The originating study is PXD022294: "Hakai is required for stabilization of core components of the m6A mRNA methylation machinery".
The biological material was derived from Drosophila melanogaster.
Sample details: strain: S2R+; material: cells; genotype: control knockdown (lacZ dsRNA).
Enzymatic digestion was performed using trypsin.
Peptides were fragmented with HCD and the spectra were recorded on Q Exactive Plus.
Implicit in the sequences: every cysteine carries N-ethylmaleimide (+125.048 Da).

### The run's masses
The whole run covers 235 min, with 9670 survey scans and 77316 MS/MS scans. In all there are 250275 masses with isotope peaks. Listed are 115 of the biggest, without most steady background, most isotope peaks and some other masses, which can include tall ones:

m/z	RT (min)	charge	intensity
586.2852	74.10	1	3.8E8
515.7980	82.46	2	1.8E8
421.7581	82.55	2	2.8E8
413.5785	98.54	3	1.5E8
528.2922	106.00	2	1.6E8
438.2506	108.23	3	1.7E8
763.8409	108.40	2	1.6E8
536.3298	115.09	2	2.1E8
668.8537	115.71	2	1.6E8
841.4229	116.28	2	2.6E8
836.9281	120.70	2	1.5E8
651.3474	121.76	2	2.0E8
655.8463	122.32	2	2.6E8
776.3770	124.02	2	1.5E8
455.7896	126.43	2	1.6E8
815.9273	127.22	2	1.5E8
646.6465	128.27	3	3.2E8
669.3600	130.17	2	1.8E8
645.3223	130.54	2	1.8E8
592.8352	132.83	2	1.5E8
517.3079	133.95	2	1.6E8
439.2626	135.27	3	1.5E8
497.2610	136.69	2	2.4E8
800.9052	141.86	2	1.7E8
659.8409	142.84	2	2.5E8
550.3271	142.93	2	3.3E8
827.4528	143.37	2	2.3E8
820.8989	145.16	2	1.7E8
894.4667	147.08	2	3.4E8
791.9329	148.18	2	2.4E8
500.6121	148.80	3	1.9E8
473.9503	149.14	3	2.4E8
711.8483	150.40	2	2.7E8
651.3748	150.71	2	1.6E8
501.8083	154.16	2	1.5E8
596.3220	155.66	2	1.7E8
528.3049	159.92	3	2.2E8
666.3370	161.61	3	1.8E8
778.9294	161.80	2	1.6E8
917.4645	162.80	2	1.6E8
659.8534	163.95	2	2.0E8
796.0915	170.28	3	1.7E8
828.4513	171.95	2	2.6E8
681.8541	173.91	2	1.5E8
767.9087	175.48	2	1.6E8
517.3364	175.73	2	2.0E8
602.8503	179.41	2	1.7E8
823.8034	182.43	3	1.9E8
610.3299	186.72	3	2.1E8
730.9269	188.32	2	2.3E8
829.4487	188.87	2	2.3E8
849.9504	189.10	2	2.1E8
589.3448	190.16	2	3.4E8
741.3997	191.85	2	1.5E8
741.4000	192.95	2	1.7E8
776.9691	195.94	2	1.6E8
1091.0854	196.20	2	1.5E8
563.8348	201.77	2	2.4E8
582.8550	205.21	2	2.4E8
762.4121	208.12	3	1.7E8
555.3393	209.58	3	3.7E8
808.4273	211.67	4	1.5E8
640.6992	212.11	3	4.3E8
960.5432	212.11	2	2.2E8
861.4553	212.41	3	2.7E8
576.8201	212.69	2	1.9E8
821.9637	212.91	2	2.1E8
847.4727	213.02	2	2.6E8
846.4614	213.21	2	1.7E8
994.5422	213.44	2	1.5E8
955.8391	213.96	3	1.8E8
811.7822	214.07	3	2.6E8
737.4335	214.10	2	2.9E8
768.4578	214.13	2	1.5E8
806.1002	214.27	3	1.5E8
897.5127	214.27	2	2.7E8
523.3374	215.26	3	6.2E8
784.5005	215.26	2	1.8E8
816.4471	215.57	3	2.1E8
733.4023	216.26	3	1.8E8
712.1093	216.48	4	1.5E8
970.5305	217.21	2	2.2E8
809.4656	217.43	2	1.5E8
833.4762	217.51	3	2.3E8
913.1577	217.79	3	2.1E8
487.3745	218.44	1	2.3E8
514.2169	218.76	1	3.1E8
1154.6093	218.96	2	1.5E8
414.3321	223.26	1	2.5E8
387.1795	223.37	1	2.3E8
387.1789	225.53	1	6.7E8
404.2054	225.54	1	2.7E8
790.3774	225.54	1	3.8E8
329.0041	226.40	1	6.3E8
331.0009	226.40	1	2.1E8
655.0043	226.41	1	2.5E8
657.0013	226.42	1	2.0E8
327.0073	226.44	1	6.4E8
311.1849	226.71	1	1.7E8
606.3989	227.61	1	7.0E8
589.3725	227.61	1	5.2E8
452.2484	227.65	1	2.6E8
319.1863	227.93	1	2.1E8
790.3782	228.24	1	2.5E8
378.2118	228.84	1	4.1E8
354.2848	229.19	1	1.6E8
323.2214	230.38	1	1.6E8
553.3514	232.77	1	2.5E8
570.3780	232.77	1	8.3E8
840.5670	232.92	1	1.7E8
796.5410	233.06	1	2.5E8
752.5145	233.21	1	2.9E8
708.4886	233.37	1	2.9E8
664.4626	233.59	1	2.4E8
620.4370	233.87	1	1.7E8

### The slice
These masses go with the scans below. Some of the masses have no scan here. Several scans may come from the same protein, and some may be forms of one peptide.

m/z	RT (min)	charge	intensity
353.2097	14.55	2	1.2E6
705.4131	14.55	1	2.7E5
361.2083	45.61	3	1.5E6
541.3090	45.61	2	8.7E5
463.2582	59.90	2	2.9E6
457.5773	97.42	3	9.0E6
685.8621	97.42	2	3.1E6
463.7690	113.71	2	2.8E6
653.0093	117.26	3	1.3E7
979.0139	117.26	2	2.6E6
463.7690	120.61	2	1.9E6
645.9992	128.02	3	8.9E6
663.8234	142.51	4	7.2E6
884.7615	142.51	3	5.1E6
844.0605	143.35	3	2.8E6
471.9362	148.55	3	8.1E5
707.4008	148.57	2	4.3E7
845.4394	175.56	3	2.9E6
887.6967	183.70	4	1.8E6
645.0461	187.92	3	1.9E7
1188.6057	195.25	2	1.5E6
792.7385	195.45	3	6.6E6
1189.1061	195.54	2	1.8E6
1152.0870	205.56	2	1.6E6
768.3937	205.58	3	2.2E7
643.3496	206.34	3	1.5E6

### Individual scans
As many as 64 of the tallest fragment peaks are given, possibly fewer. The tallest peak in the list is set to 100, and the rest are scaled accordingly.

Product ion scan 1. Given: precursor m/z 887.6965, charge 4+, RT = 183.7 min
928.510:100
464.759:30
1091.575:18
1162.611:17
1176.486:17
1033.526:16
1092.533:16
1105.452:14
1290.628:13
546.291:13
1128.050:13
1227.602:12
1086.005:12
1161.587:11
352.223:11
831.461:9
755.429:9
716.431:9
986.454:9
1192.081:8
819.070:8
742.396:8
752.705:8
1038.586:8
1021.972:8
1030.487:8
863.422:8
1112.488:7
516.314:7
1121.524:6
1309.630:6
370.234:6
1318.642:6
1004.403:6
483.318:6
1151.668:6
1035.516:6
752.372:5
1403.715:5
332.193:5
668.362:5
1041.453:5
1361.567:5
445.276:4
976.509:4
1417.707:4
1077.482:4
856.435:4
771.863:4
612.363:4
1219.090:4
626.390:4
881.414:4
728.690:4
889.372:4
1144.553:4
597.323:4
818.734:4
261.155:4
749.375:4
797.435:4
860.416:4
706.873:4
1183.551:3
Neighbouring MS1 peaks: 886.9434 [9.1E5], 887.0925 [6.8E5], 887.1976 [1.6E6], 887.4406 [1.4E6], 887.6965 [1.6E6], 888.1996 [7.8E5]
Best hit: LVFSNVNLKEVNHM[Oxidation]CSLNAQAYPDSLALANK as its M+3 isotope
Match confidence: 0.85
Alternative assignments: something unlisted [0.15]
Source protein: DNA damage-binding protein 1 (pic, Q9XYZ5)
Peak labels:
y9	928.510
y9^2+	464.759
y10	1091.575
y11	1162.611
b18^2+	1092.533
y10^2+	546.291
b19^2+	1128.050
b21^2+	1227.602
y19-17^2+	1086.005
y8	831.461
y7	716.431
b20^2+	1192.081
b21^3+ M+1	819.070
b19^3+ M+1	752.705
y5	516.314
b17^2+	1035.516
b19^3+	752.372
y3	332.193
y4	445.276
b21-17^2+	1219.090
b18^3+	728.690
y30^3+	1144.553
int. PDSLAL	597.323
b21^3+	818.734
y2	261.155

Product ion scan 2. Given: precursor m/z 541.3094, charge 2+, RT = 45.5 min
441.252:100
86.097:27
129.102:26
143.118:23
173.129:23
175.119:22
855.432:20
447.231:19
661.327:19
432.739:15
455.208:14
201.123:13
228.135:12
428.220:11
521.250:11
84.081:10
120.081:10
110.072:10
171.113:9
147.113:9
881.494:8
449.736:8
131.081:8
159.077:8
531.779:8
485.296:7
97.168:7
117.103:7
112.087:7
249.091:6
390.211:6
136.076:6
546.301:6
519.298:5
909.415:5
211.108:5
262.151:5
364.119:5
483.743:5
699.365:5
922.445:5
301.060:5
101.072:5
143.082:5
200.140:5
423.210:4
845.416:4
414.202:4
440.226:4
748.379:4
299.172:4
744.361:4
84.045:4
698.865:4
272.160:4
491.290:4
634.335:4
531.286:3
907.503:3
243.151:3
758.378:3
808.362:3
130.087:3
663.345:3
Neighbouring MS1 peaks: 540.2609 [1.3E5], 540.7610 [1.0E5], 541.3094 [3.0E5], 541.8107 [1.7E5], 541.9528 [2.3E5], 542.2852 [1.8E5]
Best hit: TVPLGEGPRR
Match confidence: 0.75
Alternative assignments: something unlisted [0.25]
Source protein: DNA damage-binding protein 1 (pic, Q9XYZ5), if the peptide is right
Peak labels:
y8^2+	441.252
Imm-L/I	86.097
a2	173.129
y1	175.119
y8-17^2+	432.739
b2	201.123
y8	881.494
y4	485.296
Imm-R-17	112.087
int. EGPR	440.226
Imm-E-18	84.045
b9	907.503
Another precursor seems to contribute: VQAAAEAKPPAEANTR, charge 3, m/z 541.95; its peaks: b2 228.135, b3 299.172, y3 390.211, y6 661.327, y7 758.378, y8 855.432

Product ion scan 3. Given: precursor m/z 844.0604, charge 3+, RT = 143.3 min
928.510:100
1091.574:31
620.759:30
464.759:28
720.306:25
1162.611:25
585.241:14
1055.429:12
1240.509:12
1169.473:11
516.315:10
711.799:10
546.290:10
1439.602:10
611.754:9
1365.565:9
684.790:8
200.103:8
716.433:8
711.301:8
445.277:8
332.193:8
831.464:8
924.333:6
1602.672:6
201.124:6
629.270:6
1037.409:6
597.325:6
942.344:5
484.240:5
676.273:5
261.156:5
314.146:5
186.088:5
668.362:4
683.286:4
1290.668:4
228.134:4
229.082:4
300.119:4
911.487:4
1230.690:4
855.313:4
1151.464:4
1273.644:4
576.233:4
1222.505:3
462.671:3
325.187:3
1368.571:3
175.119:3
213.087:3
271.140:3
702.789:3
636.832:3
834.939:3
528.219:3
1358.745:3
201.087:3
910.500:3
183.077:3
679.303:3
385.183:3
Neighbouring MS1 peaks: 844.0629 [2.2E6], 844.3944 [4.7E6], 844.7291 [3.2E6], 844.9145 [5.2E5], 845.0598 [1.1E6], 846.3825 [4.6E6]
Best hit: EVNHM[Oxidation]CSLNAQAYPDSLALANK
Match confidence: 0.99
Alternative assignments: nothing close
Source protein: DNA damage-binding protein 1 (pic, Q9XYZ5)
Peak labels:
y9	928.510
y10	1091.574
b10^2+	620.759
y9^2+	464.759
b12^2+	720.306
y11	1162.611
b9^2+	585.241
b8	1055.429
b10	1240.509
b9	1169.473
y5	516.315
b12-17^2+	711.799
y10^2+	546.290
b12	1439.602
b10-18^2+	611.754
b11^2+	684.790
int. AQ	200.103
y7	716.433
b12-18^2+	711.301
y4	445.277
y3	332.193
y8	831.464
b7-18	924.333
b13	1602.672
a2	201.124
b8-18	1037.409
int. PDSLAL	597.325
b7	942.344
int. PDSLA	484.240
b11-17^2+	676.273
y2	261.156
int. NAQ	314.146
int. NA	186.088
y12	1290.668
int. LN	228.134
int. PDS	300.119
y9-17	911.487
b6	855.313
b9-18	1151.464
y12-17	1273.644
b9-18^2+	576.233
b10-18	1222.505
b7-18^2+	462.671
b11	1368.571
int. PD	213.087
int. AQA	271.140
y12-18^2+	636.832
b8^2+	528.219
y9-18	910.500
int. NAQA	385.183

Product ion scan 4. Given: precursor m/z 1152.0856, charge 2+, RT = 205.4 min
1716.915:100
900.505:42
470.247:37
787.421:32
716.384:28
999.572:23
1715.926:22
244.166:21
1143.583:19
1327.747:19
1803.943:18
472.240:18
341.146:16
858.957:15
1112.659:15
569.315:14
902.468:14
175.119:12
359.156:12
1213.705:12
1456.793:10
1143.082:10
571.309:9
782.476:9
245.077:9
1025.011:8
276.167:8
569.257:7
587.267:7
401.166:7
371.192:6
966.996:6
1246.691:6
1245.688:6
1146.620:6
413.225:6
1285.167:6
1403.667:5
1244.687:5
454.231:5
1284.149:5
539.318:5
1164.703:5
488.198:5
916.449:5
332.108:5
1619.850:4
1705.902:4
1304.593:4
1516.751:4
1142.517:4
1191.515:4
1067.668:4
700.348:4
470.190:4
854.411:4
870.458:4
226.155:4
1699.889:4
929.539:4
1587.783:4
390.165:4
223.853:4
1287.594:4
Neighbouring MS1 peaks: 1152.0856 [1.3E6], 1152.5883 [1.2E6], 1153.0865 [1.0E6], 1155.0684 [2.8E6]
Best hit: VGVDESPYENTLVLAFVGHTR
Match confidence: 0.99
Alternative assignments: nothing close
Source protein: DNA damage-binding protein 1 (pic, Q9XYZ5)
Peak labels:
y15	1716.915
y8	900.505
y4	470.247
y7	787.421
y6	716.384
y9	999.572
precursor-17^2+	1143.583
y12	1327.747
y16	1803.943
y15^2+	858.957
y10	1112.659
y5	569.315
y16^2+	902.468
y1	175.119
y11	1213.705
y13	1456.793
precursor-18^2+	1143.082
int. DE	245.077
y2	276.167
b6-18	569.257
b6	587.267
int. GVDE	401.166
b4	371.192
y17^2+	966.996
y3	413.225
b13	1403.667
int. DES	332.108
y14	1619.850
b12	1304.593
b14	1516.751
b11	1191.515
y15-17	1699.889
b15	1587.783
int. PYE	390.165

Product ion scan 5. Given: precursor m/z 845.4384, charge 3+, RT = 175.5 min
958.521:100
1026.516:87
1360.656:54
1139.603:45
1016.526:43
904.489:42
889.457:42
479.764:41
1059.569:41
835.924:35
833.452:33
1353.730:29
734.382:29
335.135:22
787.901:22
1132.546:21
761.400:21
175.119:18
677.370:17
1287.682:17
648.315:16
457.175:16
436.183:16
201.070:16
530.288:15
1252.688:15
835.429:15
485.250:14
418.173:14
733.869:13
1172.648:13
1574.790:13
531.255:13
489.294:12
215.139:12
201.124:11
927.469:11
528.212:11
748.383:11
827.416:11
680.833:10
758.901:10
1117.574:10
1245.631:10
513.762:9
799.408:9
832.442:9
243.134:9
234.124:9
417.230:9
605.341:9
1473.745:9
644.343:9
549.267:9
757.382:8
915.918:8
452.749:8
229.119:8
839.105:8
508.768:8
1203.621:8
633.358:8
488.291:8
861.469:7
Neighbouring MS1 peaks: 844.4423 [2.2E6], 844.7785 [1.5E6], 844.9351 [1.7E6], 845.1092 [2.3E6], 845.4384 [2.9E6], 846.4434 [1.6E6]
Best hit: RTLAYEVACLDITPLDETQKK as its M+2 isotope
Match confidence: 0.99
Alternative assignments: nothing close
Source protein: DNA damage-binding protein 1 (pic, Q9XYZ5)
Peak labels:
y8	958.521
b11	1360.656
b8	904.489
y8^2+	479.764
y9	1059.569
b7	833.452
b6	734.382
b13^2+	787.901
b9	1132.546
y11	1287.682
int. CLD	457.175
y9^2+	530.288
y10	1172.648
b13	1574.790
int. TL	215.139
int. EV-28	201.124
int. EVAC	528.212
y6	748.383
b14-18^2+	827.416
b11^2+	680.833
b10	1245.631
b7^2+	417.230
b5	605.341
b12	1473.745
y11^2+	644.343
b8^2+	452.749
int. EV	229.119
precursor-17^3+	839.105
y5	633.358
y7	861.469

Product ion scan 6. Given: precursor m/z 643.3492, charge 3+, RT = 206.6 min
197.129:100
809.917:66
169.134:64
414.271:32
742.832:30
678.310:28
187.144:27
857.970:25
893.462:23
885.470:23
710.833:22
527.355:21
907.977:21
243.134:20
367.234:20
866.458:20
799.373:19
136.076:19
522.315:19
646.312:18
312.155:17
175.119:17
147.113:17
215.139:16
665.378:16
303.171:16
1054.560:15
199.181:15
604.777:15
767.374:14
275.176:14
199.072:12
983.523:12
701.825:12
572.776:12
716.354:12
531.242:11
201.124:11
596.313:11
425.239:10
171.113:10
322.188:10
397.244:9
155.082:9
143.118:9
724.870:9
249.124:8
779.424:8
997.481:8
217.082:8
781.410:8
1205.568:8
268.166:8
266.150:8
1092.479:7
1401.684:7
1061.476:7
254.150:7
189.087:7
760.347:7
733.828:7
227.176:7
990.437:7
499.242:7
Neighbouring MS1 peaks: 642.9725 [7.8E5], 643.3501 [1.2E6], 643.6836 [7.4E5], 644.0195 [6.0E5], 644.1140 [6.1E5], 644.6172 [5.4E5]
Best hit: [Delta:H(2)C(2)]-IGIGIQEHACIDLPGIK
Match confidence: 0.60
Alternative assignments: something unlisted [0.40]
Source protein: DNA damage-binding protein 1 (pic, Q9XYZ5), if the peptide is right
Peak labels:
b2	197.129
y14^2+	809.917
a2	169.134
y4	414.271
y5	527.355
b4	367.234
y15^2+	866.458
y1	147.113
y9	1054.560
y8	983.523
y12-17^2+	716.354
y10^2+	596.313
y4-17	397.244
y12^2+	724.870
y13^2+	781.410
int. LPG	268.166
b12	1401.684

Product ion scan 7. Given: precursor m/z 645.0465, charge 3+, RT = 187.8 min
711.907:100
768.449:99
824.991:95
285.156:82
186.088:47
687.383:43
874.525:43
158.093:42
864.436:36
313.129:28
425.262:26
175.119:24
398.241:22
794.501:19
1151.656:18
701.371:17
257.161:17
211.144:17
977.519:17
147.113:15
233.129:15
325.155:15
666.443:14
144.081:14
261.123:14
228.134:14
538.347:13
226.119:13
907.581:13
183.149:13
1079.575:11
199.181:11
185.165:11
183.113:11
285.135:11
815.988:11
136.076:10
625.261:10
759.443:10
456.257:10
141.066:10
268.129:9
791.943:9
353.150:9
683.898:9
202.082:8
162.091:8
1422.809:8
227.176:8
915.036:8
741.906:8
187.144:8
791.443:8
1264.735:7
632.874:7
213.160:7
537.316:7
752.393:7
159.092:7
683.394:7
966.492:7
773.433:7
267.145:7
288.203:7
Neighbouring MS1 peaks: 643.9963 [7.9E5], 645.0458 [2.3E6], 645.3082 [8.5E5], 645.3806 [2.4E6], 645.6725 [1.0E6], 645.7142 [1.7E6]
Best hit: NAVILGTIDEIQKLHIR
Match confidence: 0.99
Alternative assignments: nothing close
Source protein: DNA damage-binding protein 1 (pic, Q9XYZ5)
Peak labels:
y12^2+	711.907
y13^2+	768.449
y14^2+	824.991
b3	285.156
b2	186.088
y15^2+	874.525
a2	158.093
y3	425.262
y1	175.119
b4	398.241
y6	794.501
y9	1151.656
a3	257.161
y5	666.443
y4	538.347
y7	907.581
int. IL-28	199.181
int. VI-28	185.165
y14-18^2+	815.988
y13-18^2+	759.443
b3-17	268.129
y11^2+ M+1	683.898
y12	1422.809
int. IL	227.176
y10	1264.735
y10^2+	632.874
int. VI	213.160
y11^2+	683.394
b3-18	267.145
y2	288.203

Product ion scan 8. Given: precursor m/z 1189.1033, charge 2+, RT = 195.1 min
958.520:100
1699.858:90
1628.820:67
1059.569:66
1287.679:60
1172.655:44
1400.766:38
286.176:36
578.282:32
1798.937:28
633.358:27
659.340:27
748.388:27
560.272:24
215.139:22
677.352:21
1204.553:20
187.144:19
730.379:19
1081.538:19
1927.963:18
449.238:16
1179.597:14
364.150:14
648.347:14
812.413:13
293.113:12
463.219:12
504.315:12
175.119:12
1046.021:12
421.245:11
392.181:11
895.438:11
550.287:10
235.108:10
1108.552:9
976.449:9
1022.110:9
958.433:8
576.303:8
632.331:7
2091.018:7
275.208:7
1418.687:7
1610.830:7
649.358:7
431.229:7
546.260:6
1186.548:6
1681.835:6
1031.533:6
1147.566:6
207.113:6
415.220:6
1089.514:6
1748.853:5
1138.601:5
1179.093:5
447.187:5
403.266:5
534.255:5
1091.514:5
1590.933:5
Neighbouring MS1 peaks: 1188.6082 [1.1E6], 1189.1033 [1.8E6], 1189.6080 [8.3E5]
Best hit: TLAYEVACLDITPLDETQKK as its M+1 isotope
Match confidence: 0.99
Alternative assignments: nothing close
Source protein: DNA damage-binding protein 1 (pic, Q9XYZ5)
Peak labels:
y8	958.520
y14	1699.858
b14	1628.820
y9	1059.569
y11	1287.679
y10	1172.655
y12	1400.766
b3	286.176
b5	578.282
y15	1798.937
y5	633.358
b6-18	659.340
b7	748.388
b5-18	560.272
b2	215.139
b6	677.352
b10	1204.553
a2	187.144
b7-18	730.379
y18^2+	1081.538
y16	1927.963
b4	449.238
precursor-18^2+	1179.597
int. AYE	364.150
int. YE	293.113
int. AYEV	463.219
y4	504.315
y17^2+	1046.021
a4	421.245
int. YEV	392.181
a5	550.287
int. AY	235.108
b8	976.449
b8-18	958.433
y17	2091.018
y2	275.208
b12	1418.687
a6	649.358
b4-18	431.229
b10-18	1186.548
y14-18	1681.835
int. AY-28	207.113
y3	403.266

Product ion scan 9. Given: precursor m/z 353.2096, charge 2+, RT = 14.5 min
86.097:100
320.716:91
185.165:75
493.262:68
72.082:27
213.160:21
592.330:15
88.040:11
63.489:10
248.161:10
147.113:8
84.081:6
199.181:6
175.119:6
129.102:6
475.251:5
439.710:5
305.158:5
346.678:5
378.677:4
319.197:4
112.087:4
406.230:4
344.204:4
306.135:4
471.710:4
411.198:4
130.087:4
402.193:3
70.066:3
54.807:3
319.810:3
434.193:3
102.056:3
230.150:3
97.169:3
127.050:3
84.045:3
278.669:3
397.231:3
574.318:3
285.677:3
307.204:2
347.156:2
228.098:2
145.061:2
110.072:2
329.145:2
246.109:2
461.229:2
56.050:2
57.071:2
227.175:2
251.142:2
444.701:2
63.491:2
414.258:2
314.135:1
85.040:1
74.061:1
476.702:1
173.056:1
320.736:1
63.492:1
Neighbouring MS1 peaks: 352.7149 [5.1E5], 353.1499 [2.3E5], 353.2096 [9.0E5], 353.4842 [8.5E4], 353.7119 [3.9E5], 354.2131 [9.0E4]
Best hit: LVSSATK
Match confidence: 0.99
Alternative assignments: nothing close
Source protein: DNA damage-binding protein 1 (pic, Q9XYZ5)
Peak labels:
Imm-L/I	86.097
a2	185.165
y5	493.262
Imm-V	72.082
b2	213.160
y6	592.330
y2	248.161
y1	147.113
Imm-K-17	84.081
y1-18	129.102
y5-18	475.251
y3	319.197
y4	406.230
precursor-18^2+	344.204
y1-17	130.087
y2-18	230.150
y6-18	574.318
int. SSAT	347.156
int. SSA-18	228.098
int. SSA	246.109
Imm-T	74.061

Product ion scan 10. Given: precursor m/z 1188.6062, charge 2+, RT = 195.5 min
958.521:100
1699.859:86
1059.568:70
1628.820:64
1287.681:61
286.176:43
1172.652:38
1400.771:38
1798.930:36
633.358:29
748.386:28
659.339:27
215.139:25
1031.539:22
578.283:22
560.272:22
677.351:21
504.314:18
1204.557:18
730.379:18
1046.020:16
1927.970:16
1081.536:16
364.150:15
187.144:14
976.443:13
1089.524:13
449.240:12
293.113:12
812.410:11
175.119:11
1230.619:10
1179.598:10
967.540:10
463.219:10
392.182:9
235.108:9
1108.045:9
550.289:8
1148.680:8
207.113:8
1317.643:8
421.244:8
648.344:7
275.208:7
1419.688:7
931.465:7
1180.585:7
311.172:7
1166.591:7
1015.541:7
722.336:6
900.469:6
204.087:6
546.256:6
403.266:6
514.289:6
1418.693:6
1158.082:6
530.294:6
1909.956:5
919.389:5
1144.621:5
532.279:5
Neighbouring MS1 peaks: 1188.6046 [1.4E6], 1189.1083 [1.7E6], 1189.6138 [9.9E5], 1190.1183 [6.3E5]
Best hit: TLAYEVACLDITPLDETQKK
Match confidence: 0.99
Alternative assignments: nothing close
Source protein: DNA damage-binding protein 1 (pic, Q9XYZ5)
Peak labels:
y8	958.521
y14	1699.859
y9	1059.568
b14	1628.820
y11	1287.681
b3	286.176
y10	1172.652
y12	1400.771
y15	1798.930
y5	633.358
b7	748.386
b6-18	659.339
b2	215.139
b5	578.283
b5-18	560.272
b6	677.351
y4	504.314
b10	1204.557
b7-18	730.379
y17^2+	1046.020
y16	1927.970
y18^2+	1081.536
int. AYE	364.150
a2	187.144
b8	976.443
b9	1089.524
b4	449.240
int. YE	293.113
precursor-18^2+	1179.598
int. AYEV	463.219
int. YEV	392.182
int. AY	235.108
a5	550.289
int. AY-28	207.113
b11	1317.643
a4	421.244
y2	275.208
b12 M+1	1419.688
y3	403.266
b12	1418.693
y16-18	1909.956

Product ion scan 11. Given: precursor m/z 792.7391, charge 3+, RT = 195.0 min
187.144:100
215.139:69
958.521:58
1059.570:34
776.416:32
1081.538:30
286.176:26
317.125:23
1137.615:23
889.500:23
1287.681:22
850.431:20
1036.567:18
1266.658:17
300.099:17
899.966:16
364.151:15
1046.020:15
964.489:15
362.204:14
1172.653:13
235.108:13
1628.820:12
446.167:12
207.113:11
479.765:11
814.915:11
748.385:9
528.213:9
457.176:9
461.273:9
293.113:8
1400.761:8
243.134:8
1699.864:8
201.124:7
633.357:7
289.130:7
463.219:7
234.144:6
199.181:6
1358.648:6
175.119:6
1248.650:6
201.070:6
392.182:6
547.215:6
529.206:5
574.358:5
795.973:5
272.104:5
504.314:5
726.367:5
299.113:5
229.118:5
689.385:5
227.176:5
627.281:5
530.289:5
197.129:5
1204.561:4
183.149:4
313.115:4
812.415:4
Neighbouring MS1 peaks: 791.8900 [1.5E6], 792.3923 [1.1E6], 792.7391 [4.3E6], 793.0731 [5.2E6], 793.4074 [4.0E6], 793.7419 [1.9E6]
The same neutral mass as scan 10, in a different charge state. Shared peaks include that scan's y8, y9, y10, y11, y12, y14, y17^2+ and y18^2+.
Best hit: TLAYEVACLDITPLDETQKK
Match confidence: 0.99
Alternative assignments: nothing close
Source protein: DNA damage-binding protein 1 (pic, Q9XYZ5)
Peak labels:
a2	187.144
b2	215.139
y8	958.521
y9	1059.570
y18^2+	1081.538
b3	286.176
y11	1287.681
y14^2+	850.431
int. AC	300.099
y15^2+	899.966
int. AYE	364.151
y17^2+	1046.020
y16^2+	964.489
y10	1172.653
int. AY	235.108
b14	1628.820
int. AY-28	207.113
y8^2+	479.765
y13^2+	814.915
b7	748.385
int. EVAC	528.213
int. CLD	457.176
int. YE	293.113
y12	1400.761
y14	1699.864
int. EV-28	201.124
y5	633.357
int. AYEV	463.219
int. YEV	392.182
y4	504.314
int. EV	229.118
y9^2+	530.289
b2-18	197.129
b10	1204.561

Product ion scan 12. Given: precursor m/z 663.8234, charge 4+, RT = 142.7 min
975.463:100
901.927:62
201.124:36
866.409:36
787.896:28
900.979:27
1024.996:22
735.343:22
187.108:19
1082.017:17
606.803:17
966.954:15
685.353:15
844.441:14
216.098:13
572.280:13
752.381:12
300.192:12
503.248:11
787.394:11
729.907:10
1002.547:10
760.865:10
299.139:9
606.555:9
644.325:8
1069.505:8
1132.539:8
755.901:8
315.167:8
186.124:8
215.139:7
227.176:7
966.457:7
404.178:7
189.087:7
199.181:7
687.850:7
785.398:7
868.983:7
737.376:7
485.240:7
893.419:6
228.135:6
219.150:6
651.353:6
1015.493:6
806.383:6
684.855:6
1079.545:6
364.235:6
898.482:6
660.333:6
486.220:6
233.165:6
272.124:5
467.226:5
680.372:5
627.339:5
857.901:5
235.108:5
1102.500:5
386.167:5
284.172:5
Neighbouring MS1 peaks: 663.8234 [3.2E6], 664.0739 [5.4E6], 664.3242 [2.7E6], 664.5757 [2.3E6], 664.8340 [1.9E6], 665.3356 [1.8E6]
Best hit: SLSTTNVFACSDRPTVIYSSNHK
Match confidence: 0.99
Alternative assignments: nothing close
Source protein: DNA damage-binding protein 1 (pic, Q9XYZ5)
Peak labels:
y16^2+	975.463
y15^2+	901.927
b2	201.124
y14^2+	866.409
y17^2+	1024.996
y6	735.343
y18^2+	1082.017
y16-17^2+	966.954
b7-18	685.353
int. TN	216.098
y5	572.280
y13^2+	752.381
y19^2+	1132.539
int. TNV	315.167
y16-18^2+	966.457
int. STTN	404.178
int. ST	189.087
y15-17^2+	893.419
y11^2+	651.353
y14-17^2+	857.901
y2	284.172

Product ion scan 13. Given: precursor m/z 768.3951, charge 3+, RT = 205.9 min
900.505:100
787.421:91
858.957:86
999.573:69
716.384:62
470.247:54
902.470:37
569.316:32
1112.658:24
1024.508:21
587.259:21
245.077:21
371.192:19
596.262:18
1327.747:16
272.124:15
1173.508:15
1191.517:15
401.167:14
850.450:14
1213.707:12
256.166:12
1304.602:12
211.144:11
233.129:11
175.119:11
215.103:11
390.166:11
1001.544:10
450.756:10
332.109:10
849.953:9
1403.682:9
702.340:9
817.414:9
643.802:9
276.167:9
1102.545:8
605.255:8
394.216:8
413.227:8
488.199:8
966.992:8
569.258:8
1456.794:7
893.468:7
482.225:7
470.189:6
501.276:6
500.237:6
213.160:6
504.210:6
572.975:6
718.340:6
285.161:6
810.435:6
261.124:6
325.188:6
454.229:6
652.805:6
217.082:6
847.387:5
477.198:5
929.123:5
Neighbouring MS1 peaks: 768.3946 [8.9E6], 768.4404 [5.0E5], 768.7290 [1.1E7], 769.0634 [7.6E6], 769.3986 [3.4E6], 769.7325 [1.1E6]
Same neutral mass as scan 4, in a different charge state and at about the same time. Recurring here: that scan's y9, y10, y11, y12, y13, y15^2+, y16^2+ and y17^2+.
Best hit: VGVDESPYENTLVLAFVGHTR
Match confidence: 0.99
Alternative assignments: nothing close
Source protein: DNA damage-binding protein 1 (pic, Q9XYZ5)
Peak labels:
y8	900.505
y7	787.421
y15^2+	858.957
y9	999.573
y6	716.384
y4	470.247
y16^2+	902.470
y5	569.316
y10	1112.658
y18^2+	1024.508
int. DE	245.077
b4	371.192
y12	1327.747
int. GVD	272.124
b11-18	1173.508
b11	1191.517
int. GVDE	401.167
y15-17^2+	850.450
y11	1213.707
b3	256.166
b12	1304.602
int. PY-28	233.129
y1	175.119
int. VD	215.103
int. PYE	390.166
y8^2+	450.756
int. DES	332.109
y15-18^2+	849.953
b13	1403.682
y2	276.167
y20^2+	1102.545
int. PYENT	605.255
y7^2+	394.216
y3	413.227
y17^2+	966.992
b6-18	569.258
y13	1456.794
y16-18^2+	893.468
b5-18	482.225
b5	500.237
int. LV	213.160
int. PYEN	504.210
int. PYENTL	718.340
y5^2+	285.161
y14^2+	810.435
int. PY	261.124
int. ES	217.082
b8	847.387
int. ESPY	477.198

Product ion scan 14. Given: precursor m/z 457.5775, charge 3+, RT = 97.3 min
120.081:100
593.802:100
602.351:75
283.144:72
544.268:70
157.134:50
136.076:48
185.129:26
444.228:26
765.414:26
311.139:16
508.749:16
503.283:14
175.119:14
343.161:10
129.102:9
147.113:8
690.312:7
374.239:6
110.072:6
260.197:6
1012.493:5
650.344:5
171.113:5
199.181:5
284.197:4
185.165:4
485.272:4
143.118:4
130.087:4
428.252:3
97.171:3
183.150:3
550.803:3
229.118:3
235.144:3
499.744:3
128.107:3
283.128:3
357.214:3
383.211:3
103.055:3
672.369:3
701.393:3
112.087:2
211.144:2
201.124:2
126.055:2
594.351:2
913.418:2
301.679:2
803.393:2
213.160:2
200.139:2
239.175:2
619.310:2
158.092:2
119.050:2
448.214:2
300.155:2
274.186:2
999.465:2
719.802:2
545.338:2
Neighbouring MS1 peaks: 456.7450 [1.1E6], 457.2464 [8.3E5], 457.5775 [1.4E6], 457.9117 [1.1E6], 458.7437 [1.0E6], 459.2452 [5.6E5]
Best hit: ALVAEWRPTGDR
Match confidence: 0.99
Alternative assignments: nothing close
Source protein: DNA damage-binding protein 1 (pic, Q9XYZ5)
Peak labels:
y10^2+	593.802
y9^2+	544.268
a2	157.134
b2	185.129
y7^2+	444.228
y8^2+	508.749
y1	175.119
y11^2+	650.344
b3	284.197
y8-18^2+	499.744
Imm-R-17	112.087
y1-17	158.092
y4	448.214
int. VAE	300.155
y8-17	999.465

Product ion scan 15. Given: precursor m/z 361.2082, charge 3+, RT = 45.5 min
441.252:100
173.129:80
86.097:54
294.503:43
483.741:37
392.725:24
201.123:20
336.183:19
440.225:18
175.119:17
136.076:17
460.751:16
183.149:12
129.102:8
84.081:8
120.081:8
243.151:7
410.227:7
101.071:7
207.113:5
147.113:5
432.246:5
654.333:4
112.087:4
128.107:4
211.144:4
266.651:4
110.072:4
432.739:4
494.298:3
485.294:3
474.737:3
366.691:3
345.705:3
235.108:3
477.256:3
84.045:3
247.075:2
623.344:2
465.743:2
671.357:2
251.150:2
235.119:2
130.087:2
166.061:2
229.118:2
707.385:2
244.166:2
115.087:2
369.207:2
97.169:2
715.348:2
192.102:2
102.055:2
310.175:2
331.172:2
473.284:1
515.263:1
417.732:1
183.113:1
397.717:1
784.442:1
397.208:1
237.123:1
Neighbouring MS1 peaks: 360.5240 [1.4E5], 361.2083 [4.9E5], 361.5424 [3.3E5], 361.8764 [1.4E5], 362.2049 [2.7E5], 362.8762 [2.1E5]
Best hit: TVPLGEGPRR
Match confidence: 0.99
Alternative assignments: nothing close
Source protein: DNA damage-binding protein 1 (pic, Q9XYZ5)
Peak labels:
y8^2+	441.252
a2	173.129
Imm-L/I	86.097
y8^3+	294.503
y7^2+	392.725
b2	201.123
y6^2+	336.183
int. EGPR	440.225
y1	175.119
int. PL-28	183.149
y4^2+	243.151
y8-18^2+	432.246
y6-17	654.333
Imm-R-17	112.087
int. PL	211.144
y8-17^2+	432.739
y4	485.294
Imm-E-18	84.045
y6	671.357
Imm-E	102.055
b2-18	183.113
y7	784.442
int. PLGE	397.208

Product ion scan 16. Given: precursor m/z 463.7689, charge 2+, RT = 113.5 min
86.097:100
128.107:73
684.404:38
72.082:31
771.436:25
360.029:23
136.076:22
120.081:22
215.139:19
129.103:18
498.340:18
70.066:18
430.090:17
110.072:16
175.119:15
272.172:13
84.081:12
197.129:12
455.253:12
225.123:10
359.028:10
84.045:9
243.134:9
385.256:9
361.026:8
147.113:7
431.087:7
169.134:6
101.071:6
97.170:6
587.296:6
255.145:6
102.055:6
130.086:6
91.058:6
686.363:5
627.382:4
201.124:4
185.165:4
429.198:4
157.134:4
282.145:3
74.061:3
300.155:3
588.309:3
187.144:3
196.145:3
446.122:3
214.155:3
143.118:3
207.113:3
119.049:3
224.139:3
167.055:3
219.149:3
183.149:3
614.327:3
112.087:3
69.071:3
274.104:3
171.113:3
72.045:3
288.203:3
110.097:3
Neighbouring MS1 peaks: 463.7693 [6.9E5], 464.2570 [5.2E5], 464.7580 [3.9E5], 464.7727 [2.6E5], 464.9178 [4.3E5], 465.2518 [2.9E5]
Best hit: [Acetyl]-LSGEIIPR
Match confidence: 0.85
Alternative assignments: something unlisted [0.15]
Source protein: DNA damage-binding protein 1 (pic, Q9XYZ5)
Peak labels:
Imm-L/I	86.097
a1	128.107
y6	684.404
y7	771.436
a2	215.139
y4	498.340
Imm-P	70.066
y1	175.119
y2	272.172
precursor-17^2+	455.253
b2-18	225.123
Imm-E-18	84.045
b2	243.134
y3	385.256
y2-17	255.145
Imm-E	102.055
y5	627.382
b4	429.198
b3-18	282.145
b3	300.155
Imm-R-17	112.087
int. SGE	274.104

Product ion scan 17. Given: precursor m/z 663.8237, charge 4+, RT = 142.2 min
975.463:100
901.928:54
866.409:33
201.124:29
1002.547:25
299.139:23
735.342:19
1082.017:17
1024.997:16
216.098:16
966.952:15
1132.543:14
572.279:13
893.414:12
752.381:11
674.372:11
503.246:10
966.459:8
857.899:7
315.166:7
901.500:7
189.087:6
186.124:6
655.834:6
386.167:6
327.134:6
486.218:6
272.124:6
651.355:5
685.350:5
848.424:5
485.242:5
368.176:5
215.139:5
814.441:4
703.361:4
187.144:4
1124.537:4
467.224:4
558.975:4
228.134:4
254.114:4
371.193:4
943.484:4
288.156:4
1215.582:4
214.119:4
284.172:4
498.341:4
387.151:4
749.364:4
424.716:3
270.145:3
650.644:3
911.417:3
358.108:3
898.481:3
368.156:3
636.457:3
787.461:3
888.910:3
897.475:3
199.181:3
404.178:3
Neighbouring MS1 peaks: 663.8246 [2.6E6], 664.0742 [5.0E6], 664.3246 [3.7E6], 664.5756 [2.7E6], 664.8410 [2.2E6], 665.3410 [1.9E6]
Same precursor as scan 12 and at about the same time. Recurring here: that scan's y11^2+, y13^2+, y14^2+, y15^2+, y16^2+, y17^2+, y18^2+ and y19^2+.
Best hit: SLSTTNVFACSDRPTVIYSSNHK
Match confidence: 0.99
Alternative assignments: nothing close
Source protein: DNA damage-binding protein 1 (pic, Q9XYZ5)
Peak labels:
y16^2+	975.463
y15^2+	901.928
y14^2+	866.409
b2	201.124
y6	735.342
y18^2+	1082.017
y17^2+	1024.997
int. TN	216.098
y16-17^2+	966.952
y19^2+	1132.543
y5	572.279
y15-17^2+	893.414
y13^2+	752.381
y16-18^2+	966.459
y14-17^2+	857.899
int. TNV	315.166
int. ST	189.087
int. NV-28	186.124
y11^2+	651.355
b7-18	685.350
y7	848.424
y4	485.242
y6^2+	368.176
b7	703.361
b4-18	371.193
b3	288.156
int. NV	214.119
y2	284.172
y7^2+	424.716
b3-18	270.145
y16^3+	650.644
int. STTN	404.178

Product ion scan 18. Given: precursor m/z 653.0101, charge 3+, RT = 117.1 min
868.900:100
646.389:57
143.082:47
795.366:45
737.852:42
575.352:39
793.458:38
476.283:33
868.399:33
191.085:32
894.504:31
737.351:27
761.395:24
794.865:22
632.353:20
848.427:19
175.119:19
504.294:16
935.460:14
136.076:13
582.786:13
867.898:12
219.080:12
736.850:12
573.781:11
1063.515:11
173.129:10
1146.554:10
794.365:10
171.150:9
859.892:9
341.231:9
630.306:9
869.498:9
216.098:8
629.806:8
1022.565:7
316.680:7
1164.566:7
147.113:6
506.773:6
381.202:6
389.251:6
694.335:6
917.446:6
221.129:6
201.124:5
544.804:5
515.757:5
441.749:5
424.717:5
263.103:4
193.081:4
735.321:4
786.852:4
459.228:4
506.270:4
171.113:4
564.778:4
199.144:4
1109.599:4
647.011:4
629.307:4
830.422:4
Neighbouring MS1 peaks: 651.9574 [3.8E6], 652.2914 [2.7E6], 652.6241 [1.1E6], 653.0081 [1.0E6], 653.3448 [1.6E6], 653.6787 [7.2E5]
Best hit: RIAYQESSQTFAVSTLR
Match confidence: 0.99
Alternative assignments: nothing close
Source protein: DNA damage-binding protein 1 (pic, Q9XYZ5)
Peak labels:
y6	646.389
y5	575.352
y7	793.458
y4	476.283
y8	894.504
b6	761.395
b5	632.353
b7	848.427
y1	175.119
b4	504.294
b8	935.460
Imm-Y	136.076
b10^2+	582.786
b10-18^2+	573.781
b9	1063.515
b10-18	1146.554
b3	341.231
int. SQ	216.098
y9	1022.565
b5^2+	316.680
b10	1164.566
b6^2+	381.202
y3	389.251
b8-18	917.446
b7^2+	424.717
b8-18^2+	459.228
int. AV	171.113
y10	1109.599
precursor-18^3+	647.011
b7-18	830.422

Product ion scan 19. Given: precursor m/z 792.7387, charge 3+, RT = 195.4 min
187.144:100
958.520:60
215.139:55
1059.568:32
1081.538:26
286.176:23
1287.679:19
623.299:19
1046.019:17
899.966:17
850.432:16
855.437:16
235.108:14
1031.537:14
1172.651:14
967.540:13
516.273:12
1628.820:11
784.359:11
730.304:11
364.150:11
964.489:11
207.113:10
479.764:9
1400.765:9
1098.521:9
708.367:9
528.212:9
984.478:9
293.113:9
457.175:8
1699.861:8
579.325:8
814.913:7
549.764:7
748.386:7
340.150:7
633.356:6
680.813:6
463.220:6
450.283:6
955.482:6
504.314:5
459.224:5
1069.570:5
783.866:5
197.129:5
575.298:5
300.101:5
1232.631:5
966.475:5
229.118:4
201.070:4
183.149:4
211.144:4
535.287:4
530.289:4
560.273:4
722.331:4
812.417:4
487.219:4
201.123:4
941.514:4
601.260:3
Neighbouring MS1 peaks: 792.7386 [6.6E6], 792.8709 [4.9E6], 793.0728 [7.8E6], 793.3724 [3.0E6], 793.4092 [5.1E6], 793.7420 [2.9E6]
Same precursor as scan 11 and at about the same time. Shared peaks include scan 11's y12, y13^2+, y14, y14^2+, y15^2+, y16^2+, y17^2+ and y18^2+.
Best hit: TLAYEVACLDITPLDETQKK
Match confidence: 0.99
Alternative assignments: nothing close
Source protein: DNA damage-binding protein 1 (pic, Q9XYZ5)
Peak labels:
a2	187.144
y8	958.520
b2	215.139
y9	1059.568
y18^2+	1081.538
b3	286.176
y11	1287.679
y17^2+	1046.019
y15^2+	899.966
y14^2+	850.432
int. AY	235.108
y10	1172.651
b14	1628.820
int. AYE	364.150
y16^2+	964.489
int. AY-28	207.113
y8^2+	479.764
y12	1400.765
int. EVAC	528.212
int. YE	293.113
int. CLD	457.175
y14	1699.861
y13^2+	814.913
b7	748.386
y5	633.356
int. AYEV	463.220
y16-18^2+	955.482
y4	504.314
b2-18	197.129
int. AC	300.101
int. EV	229.118
int. PL-28	183.149
int. PL	211.144
y9^2+	530.289
b5-18	560.273
int. EV-28	201.123

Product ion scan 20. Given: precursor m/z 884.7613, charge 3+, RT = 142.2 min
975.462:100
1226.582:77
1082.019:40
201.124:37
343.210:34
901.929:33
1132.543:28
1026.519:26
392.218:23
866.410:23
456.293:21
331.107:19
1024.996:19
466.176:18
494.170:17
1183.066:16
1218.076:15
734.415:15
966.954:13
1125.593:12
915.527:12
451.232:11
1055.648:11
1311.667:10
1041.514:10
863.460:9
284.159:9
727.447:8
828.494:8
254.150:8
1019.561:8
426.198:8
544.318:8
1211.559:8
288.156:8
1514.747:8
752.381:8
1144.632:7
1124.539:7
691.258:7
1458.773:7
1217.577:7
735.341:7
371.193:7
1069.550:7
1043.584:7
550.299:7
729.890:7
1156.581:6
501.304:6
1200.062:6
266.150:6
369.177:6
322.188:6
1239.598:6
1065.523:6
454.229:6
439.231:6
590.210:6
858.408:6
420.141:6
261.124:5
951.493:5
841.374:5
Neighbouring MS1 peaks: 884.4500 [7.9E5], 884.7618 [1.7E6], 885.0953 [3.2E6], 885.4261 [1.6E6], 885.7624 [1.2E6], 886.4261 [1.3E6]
Same neutral mass as scan 12, in a different charge state and at about the same time. Recurring here: that scan's y6, y13^2+, y14^2+, y15^2+, y16^2+, y17^2+, y18^2+ and y19^2+.
Best hit: SLSTTNVFACSDRPTVIYSSNHK
Match confidence: 0.90
Alternative assignments: nothing close
Source protein: DNA damage-binding protein 1 (pic, Q9XYZ5)
Peak labels:
y16^2+	975.462
y21^2+	1226.582
y18^2+	1082.019
b2	201.124
y15^2+	901.929
y19^2+	1132.543
y14^2+	866.410
y17^2+	1024.996
y20^2+	1183.066
y21-17^2+	1218.076
y16-17^2+	966.954
b3	288.156
y13^2+	752.381
y21-18^2+	1217.577
y6	735.341
b4-18	371.193

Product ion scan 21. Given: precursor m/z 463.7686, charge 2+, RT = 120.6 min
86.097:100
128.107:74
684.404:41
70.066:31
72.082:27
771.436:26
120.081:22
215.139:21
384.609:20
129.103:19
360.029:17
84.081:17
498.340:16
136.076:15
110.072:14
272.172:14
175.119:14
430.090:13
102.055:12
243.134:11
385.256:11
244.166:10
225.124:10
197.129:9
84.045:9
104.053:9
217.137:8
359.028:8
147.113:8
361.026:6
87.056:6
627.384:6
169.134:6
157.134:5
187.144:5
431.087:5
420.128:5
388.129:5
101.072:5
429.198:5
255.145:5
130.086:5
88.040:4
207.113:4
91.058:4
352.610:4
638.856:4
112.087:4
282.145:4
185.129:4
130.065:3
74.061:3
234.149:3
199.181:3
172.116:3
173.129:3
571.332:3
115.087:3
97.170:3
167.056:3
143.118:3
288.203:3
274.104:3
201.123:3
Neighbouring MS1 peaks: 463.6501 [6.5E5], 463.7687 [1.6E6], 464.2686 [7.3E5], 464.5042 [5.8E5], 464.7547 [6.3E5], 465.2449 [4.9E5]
Same precursor as scan 16, but 7 min later. Shared peaks include scan 16's b4, y1, y2, y3, y4, y5, y6 and y7.
Best hit: [Acetyl]-LSGEIIPR
Match confidence: 0.85
Alternative assignments: something unlisted [0.15]
Source protein: DNA damage-binding protein 1 (pic, Q9XYZ5)
Peak labels:
Imm-L/I	86.097
a1	128.107
y6	684.404
Imm-P	70.066
y7	771.436
a2	215.139
y4	498.340
y2	272.172
y1	175.119
Imm-E	102.055
b2	243.134
y3	385.256
b2-18	225.124
Imm-E-18	84.045
y5	627.384
b4	429.198
y2-17	255.145
Imm-R-17	112.087
b3-18	282.145
int. SGE	274.104

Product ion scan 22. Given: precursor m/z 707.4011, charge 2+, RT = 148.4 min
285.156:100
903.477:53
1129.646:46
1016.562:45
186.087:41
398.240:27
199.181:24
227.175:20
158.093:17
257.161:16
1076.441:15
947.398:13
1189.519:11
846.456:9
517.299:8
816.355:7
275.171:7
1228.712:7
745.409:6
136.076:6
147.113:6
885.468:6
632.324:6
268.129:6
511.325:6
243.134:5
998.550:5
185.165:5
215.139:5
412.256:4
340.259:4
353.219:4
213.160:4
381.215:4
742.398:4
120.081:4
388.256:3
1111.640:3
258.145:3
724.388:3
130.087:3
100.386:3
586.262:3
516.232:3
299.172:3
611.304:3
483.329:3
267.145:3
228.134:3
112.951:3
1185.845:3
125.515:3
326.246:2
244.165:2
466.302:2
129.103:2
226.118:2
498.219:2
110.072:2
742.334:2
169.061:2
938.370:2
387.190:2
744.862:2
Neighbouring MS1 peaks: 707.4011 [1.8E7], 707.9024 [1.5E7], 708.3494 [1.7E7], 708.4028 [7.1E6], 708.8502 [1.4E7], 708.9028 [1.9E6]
Compared with scan 7, the neutral mass is about 519.33 Da lighter. Recurring here: that scan's b2, b3 and b4. Moved by the same mass: that scan's y5 to 147.113 (y1 here), y6 to 275.171 (y2 here), y7 to 388.256 (y3 here), y9 to 632.324 (y5 here), y10 to 745.409 (y6 here).
Best hit: NAVILGTIDEIQK
Match confidence: 0.99
Alternative assignments: nothing close
Source protein: DNA damage-binding protein 1 (pic, Q9XYZ5)
Peak labels:
b3	285.156
y8	903.477
y10	1129.646
y9	1016.562
b2	186.087
b4	398.240
a2	158.093
a3	257.161
y7	846.456
y4	517.299
y2	275.171
y11	1228.712
y6	745.409
y1	147.113
y8-18	885.468
y5	632.324
b3-17	268.129
b5	511.325
int. EI	243.134
y9-18	998.550
int. VI-28	185.165
int. TI	215.139
int. VI	213.160
b4-17	381.215
y3	388.256
y10-18	1111.640
y2-17	258.145
y1-17	130.087
a5	483.329
b3-18	267.145
int. VIL	326.246
y1-18	129.103
b2-17	169.061
int. GTID	387.190
Another precursor seems to contribute: LLIEMTENCPK, charge 2, m/z 708.35; its peaks: b2 227.175, y2 244.165, b3 340.259, y4 586.262, y6 816.355, y7 947.398, y8 1076.441, y9 1189.519

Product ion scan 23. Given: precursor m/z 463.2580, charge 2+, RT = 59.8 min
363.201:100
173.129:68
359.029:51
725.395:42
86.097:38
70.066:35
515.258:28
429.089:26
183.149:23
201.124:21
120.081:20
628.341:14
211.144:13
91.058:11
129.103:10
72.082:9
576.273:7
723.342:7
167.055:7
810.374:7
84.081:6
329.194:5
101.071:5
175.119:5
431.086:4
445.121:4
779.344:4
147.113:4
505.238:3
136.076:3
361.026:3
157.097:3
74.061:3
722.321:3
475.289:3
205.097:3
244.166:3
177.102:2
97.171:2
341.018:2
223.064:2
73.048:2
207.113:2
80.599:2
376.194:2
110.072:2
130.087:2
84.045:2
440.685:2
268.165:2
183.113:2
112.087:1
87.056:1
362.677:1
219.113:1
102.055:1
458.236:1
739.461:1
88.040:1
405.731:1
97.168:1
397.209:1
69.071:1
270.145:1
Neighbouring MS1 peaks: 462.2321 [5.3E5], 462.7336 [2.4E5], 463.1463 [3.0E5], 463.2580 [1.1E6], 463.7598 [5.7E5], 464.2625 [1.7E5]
Against scan 15, the neutral mass is about 156.10 Da lighter. The peaks in common include that scan's b2 and y1. Shifted by that mass, divided by the ion's charge: scan 15's y4 to 329.194 (y3 here), y6 to 515.258 (y5 here), y7 to 628.341 (y6 here), y8^2+ to 363.201 (y7^2+ here).
Best hit: TVPLGEGPR
Match confidence: 0.99
Alternative assignments: nothing close
Source protein: DNA damage-binding protein 1 (pic, Q9XYZ5)
Peak labels:
y7^2+	363.201
a2	173.129
y7	725.395
Imm-L/I	86.097
Imm-P	70.066
y5	515.258
int. PL-28	183.149
b2	201.124
y6	628.341
int. PL	211.144
Imm-V	72.082
y3	329.194
y1	175.119
a1	74.061
Imm-E-18	84.045
int. PLG	268.165
b2-18	183.113
Imm-R-17	112.087
Imm-E	102.055
y4	458.236
int. PLGE	397.209

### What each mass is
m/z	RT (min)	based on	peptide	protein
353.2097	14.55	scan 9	LVSSATK	pic
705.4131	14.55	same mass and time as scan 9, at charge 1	LVSSATK	pic
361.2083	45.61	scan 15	TVPLGEGPRR	pic
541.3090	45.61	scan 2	TVPLGEGPRR (uncertain)	pic, if the peptide is right
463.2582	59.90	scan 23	TVPLGEGPR	pic
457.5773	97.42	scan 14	ALVAEWRPTGDR	pic
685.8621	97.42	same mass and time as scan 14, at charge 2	ALVAEWRPTGDR	pic
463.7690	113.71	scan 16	[Acetyl]-LSGEIIPR	pic
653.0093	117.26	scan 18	RIAYQESSQTFAVSTLR	pic
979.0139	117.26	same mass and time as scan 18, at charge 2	RIAYQESSQTFAVSTLR	pic
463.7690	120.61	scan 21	[Acetyl]-LSGEIIPR	pic
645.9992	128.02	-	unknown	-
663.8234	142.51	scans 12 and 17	SLSTTNVFACSDRPTVIYSSNHK	pic
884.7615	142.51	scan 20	SLSTTNVFACSDRPTVIYSSNHK	pic
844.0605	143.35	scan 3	EVNHM[Oxidation]CSLNAQAYPDSLALANK	pic
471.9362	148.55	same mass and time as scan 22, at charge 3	NAVILGTIDEIQK	pic
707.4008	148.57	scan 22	NAVILGTIDEIQK	pic
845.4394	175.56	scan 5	RTLAYEVACLDITPLDETQKK as its M+2 isotope	pic
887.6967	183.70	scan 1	LVFSNVNLKEVNHM[Oxidation]CSLNAQAYPDSLALANK as its M+3 isotope	pic
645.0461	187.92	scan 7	NAVILGTIDEIQKLHIR	pic
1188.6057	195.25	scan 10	TLAYEVACLDITPLDETQKK	pic
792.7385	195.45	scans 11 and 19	TLAYEVACLDITPLDETQKK	pic
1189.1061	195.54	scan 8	TLAYEVACLDITPLDETQKK as its M+1 isotope	pic
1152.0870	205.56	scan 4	VGVDESPYENTLVLAFVGHTR	pic
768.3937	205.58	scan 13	VGVDESPYENTLVLAFVGHTR	pic
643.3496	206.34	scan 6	[Delta:H(2)C(2)]-IGIGIQEHACIDLPGIK (uncertain)	pic, if the peptide is right

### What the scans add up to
- Scans 1, 3, 4, 5, 7, 8, 9, 10, 11, 12, 13, 14, 15, 16, 17, 18, 19, 20, 21, 22 and 23: 14 peptides of DNA damage-binding protein 1 (pic, Q9XYZ5). These scans cover residues 413-433, 477-495, 531-551, 581-588 and 642-738 of its 1140 residues. Scans 2 and 6 may belong here too.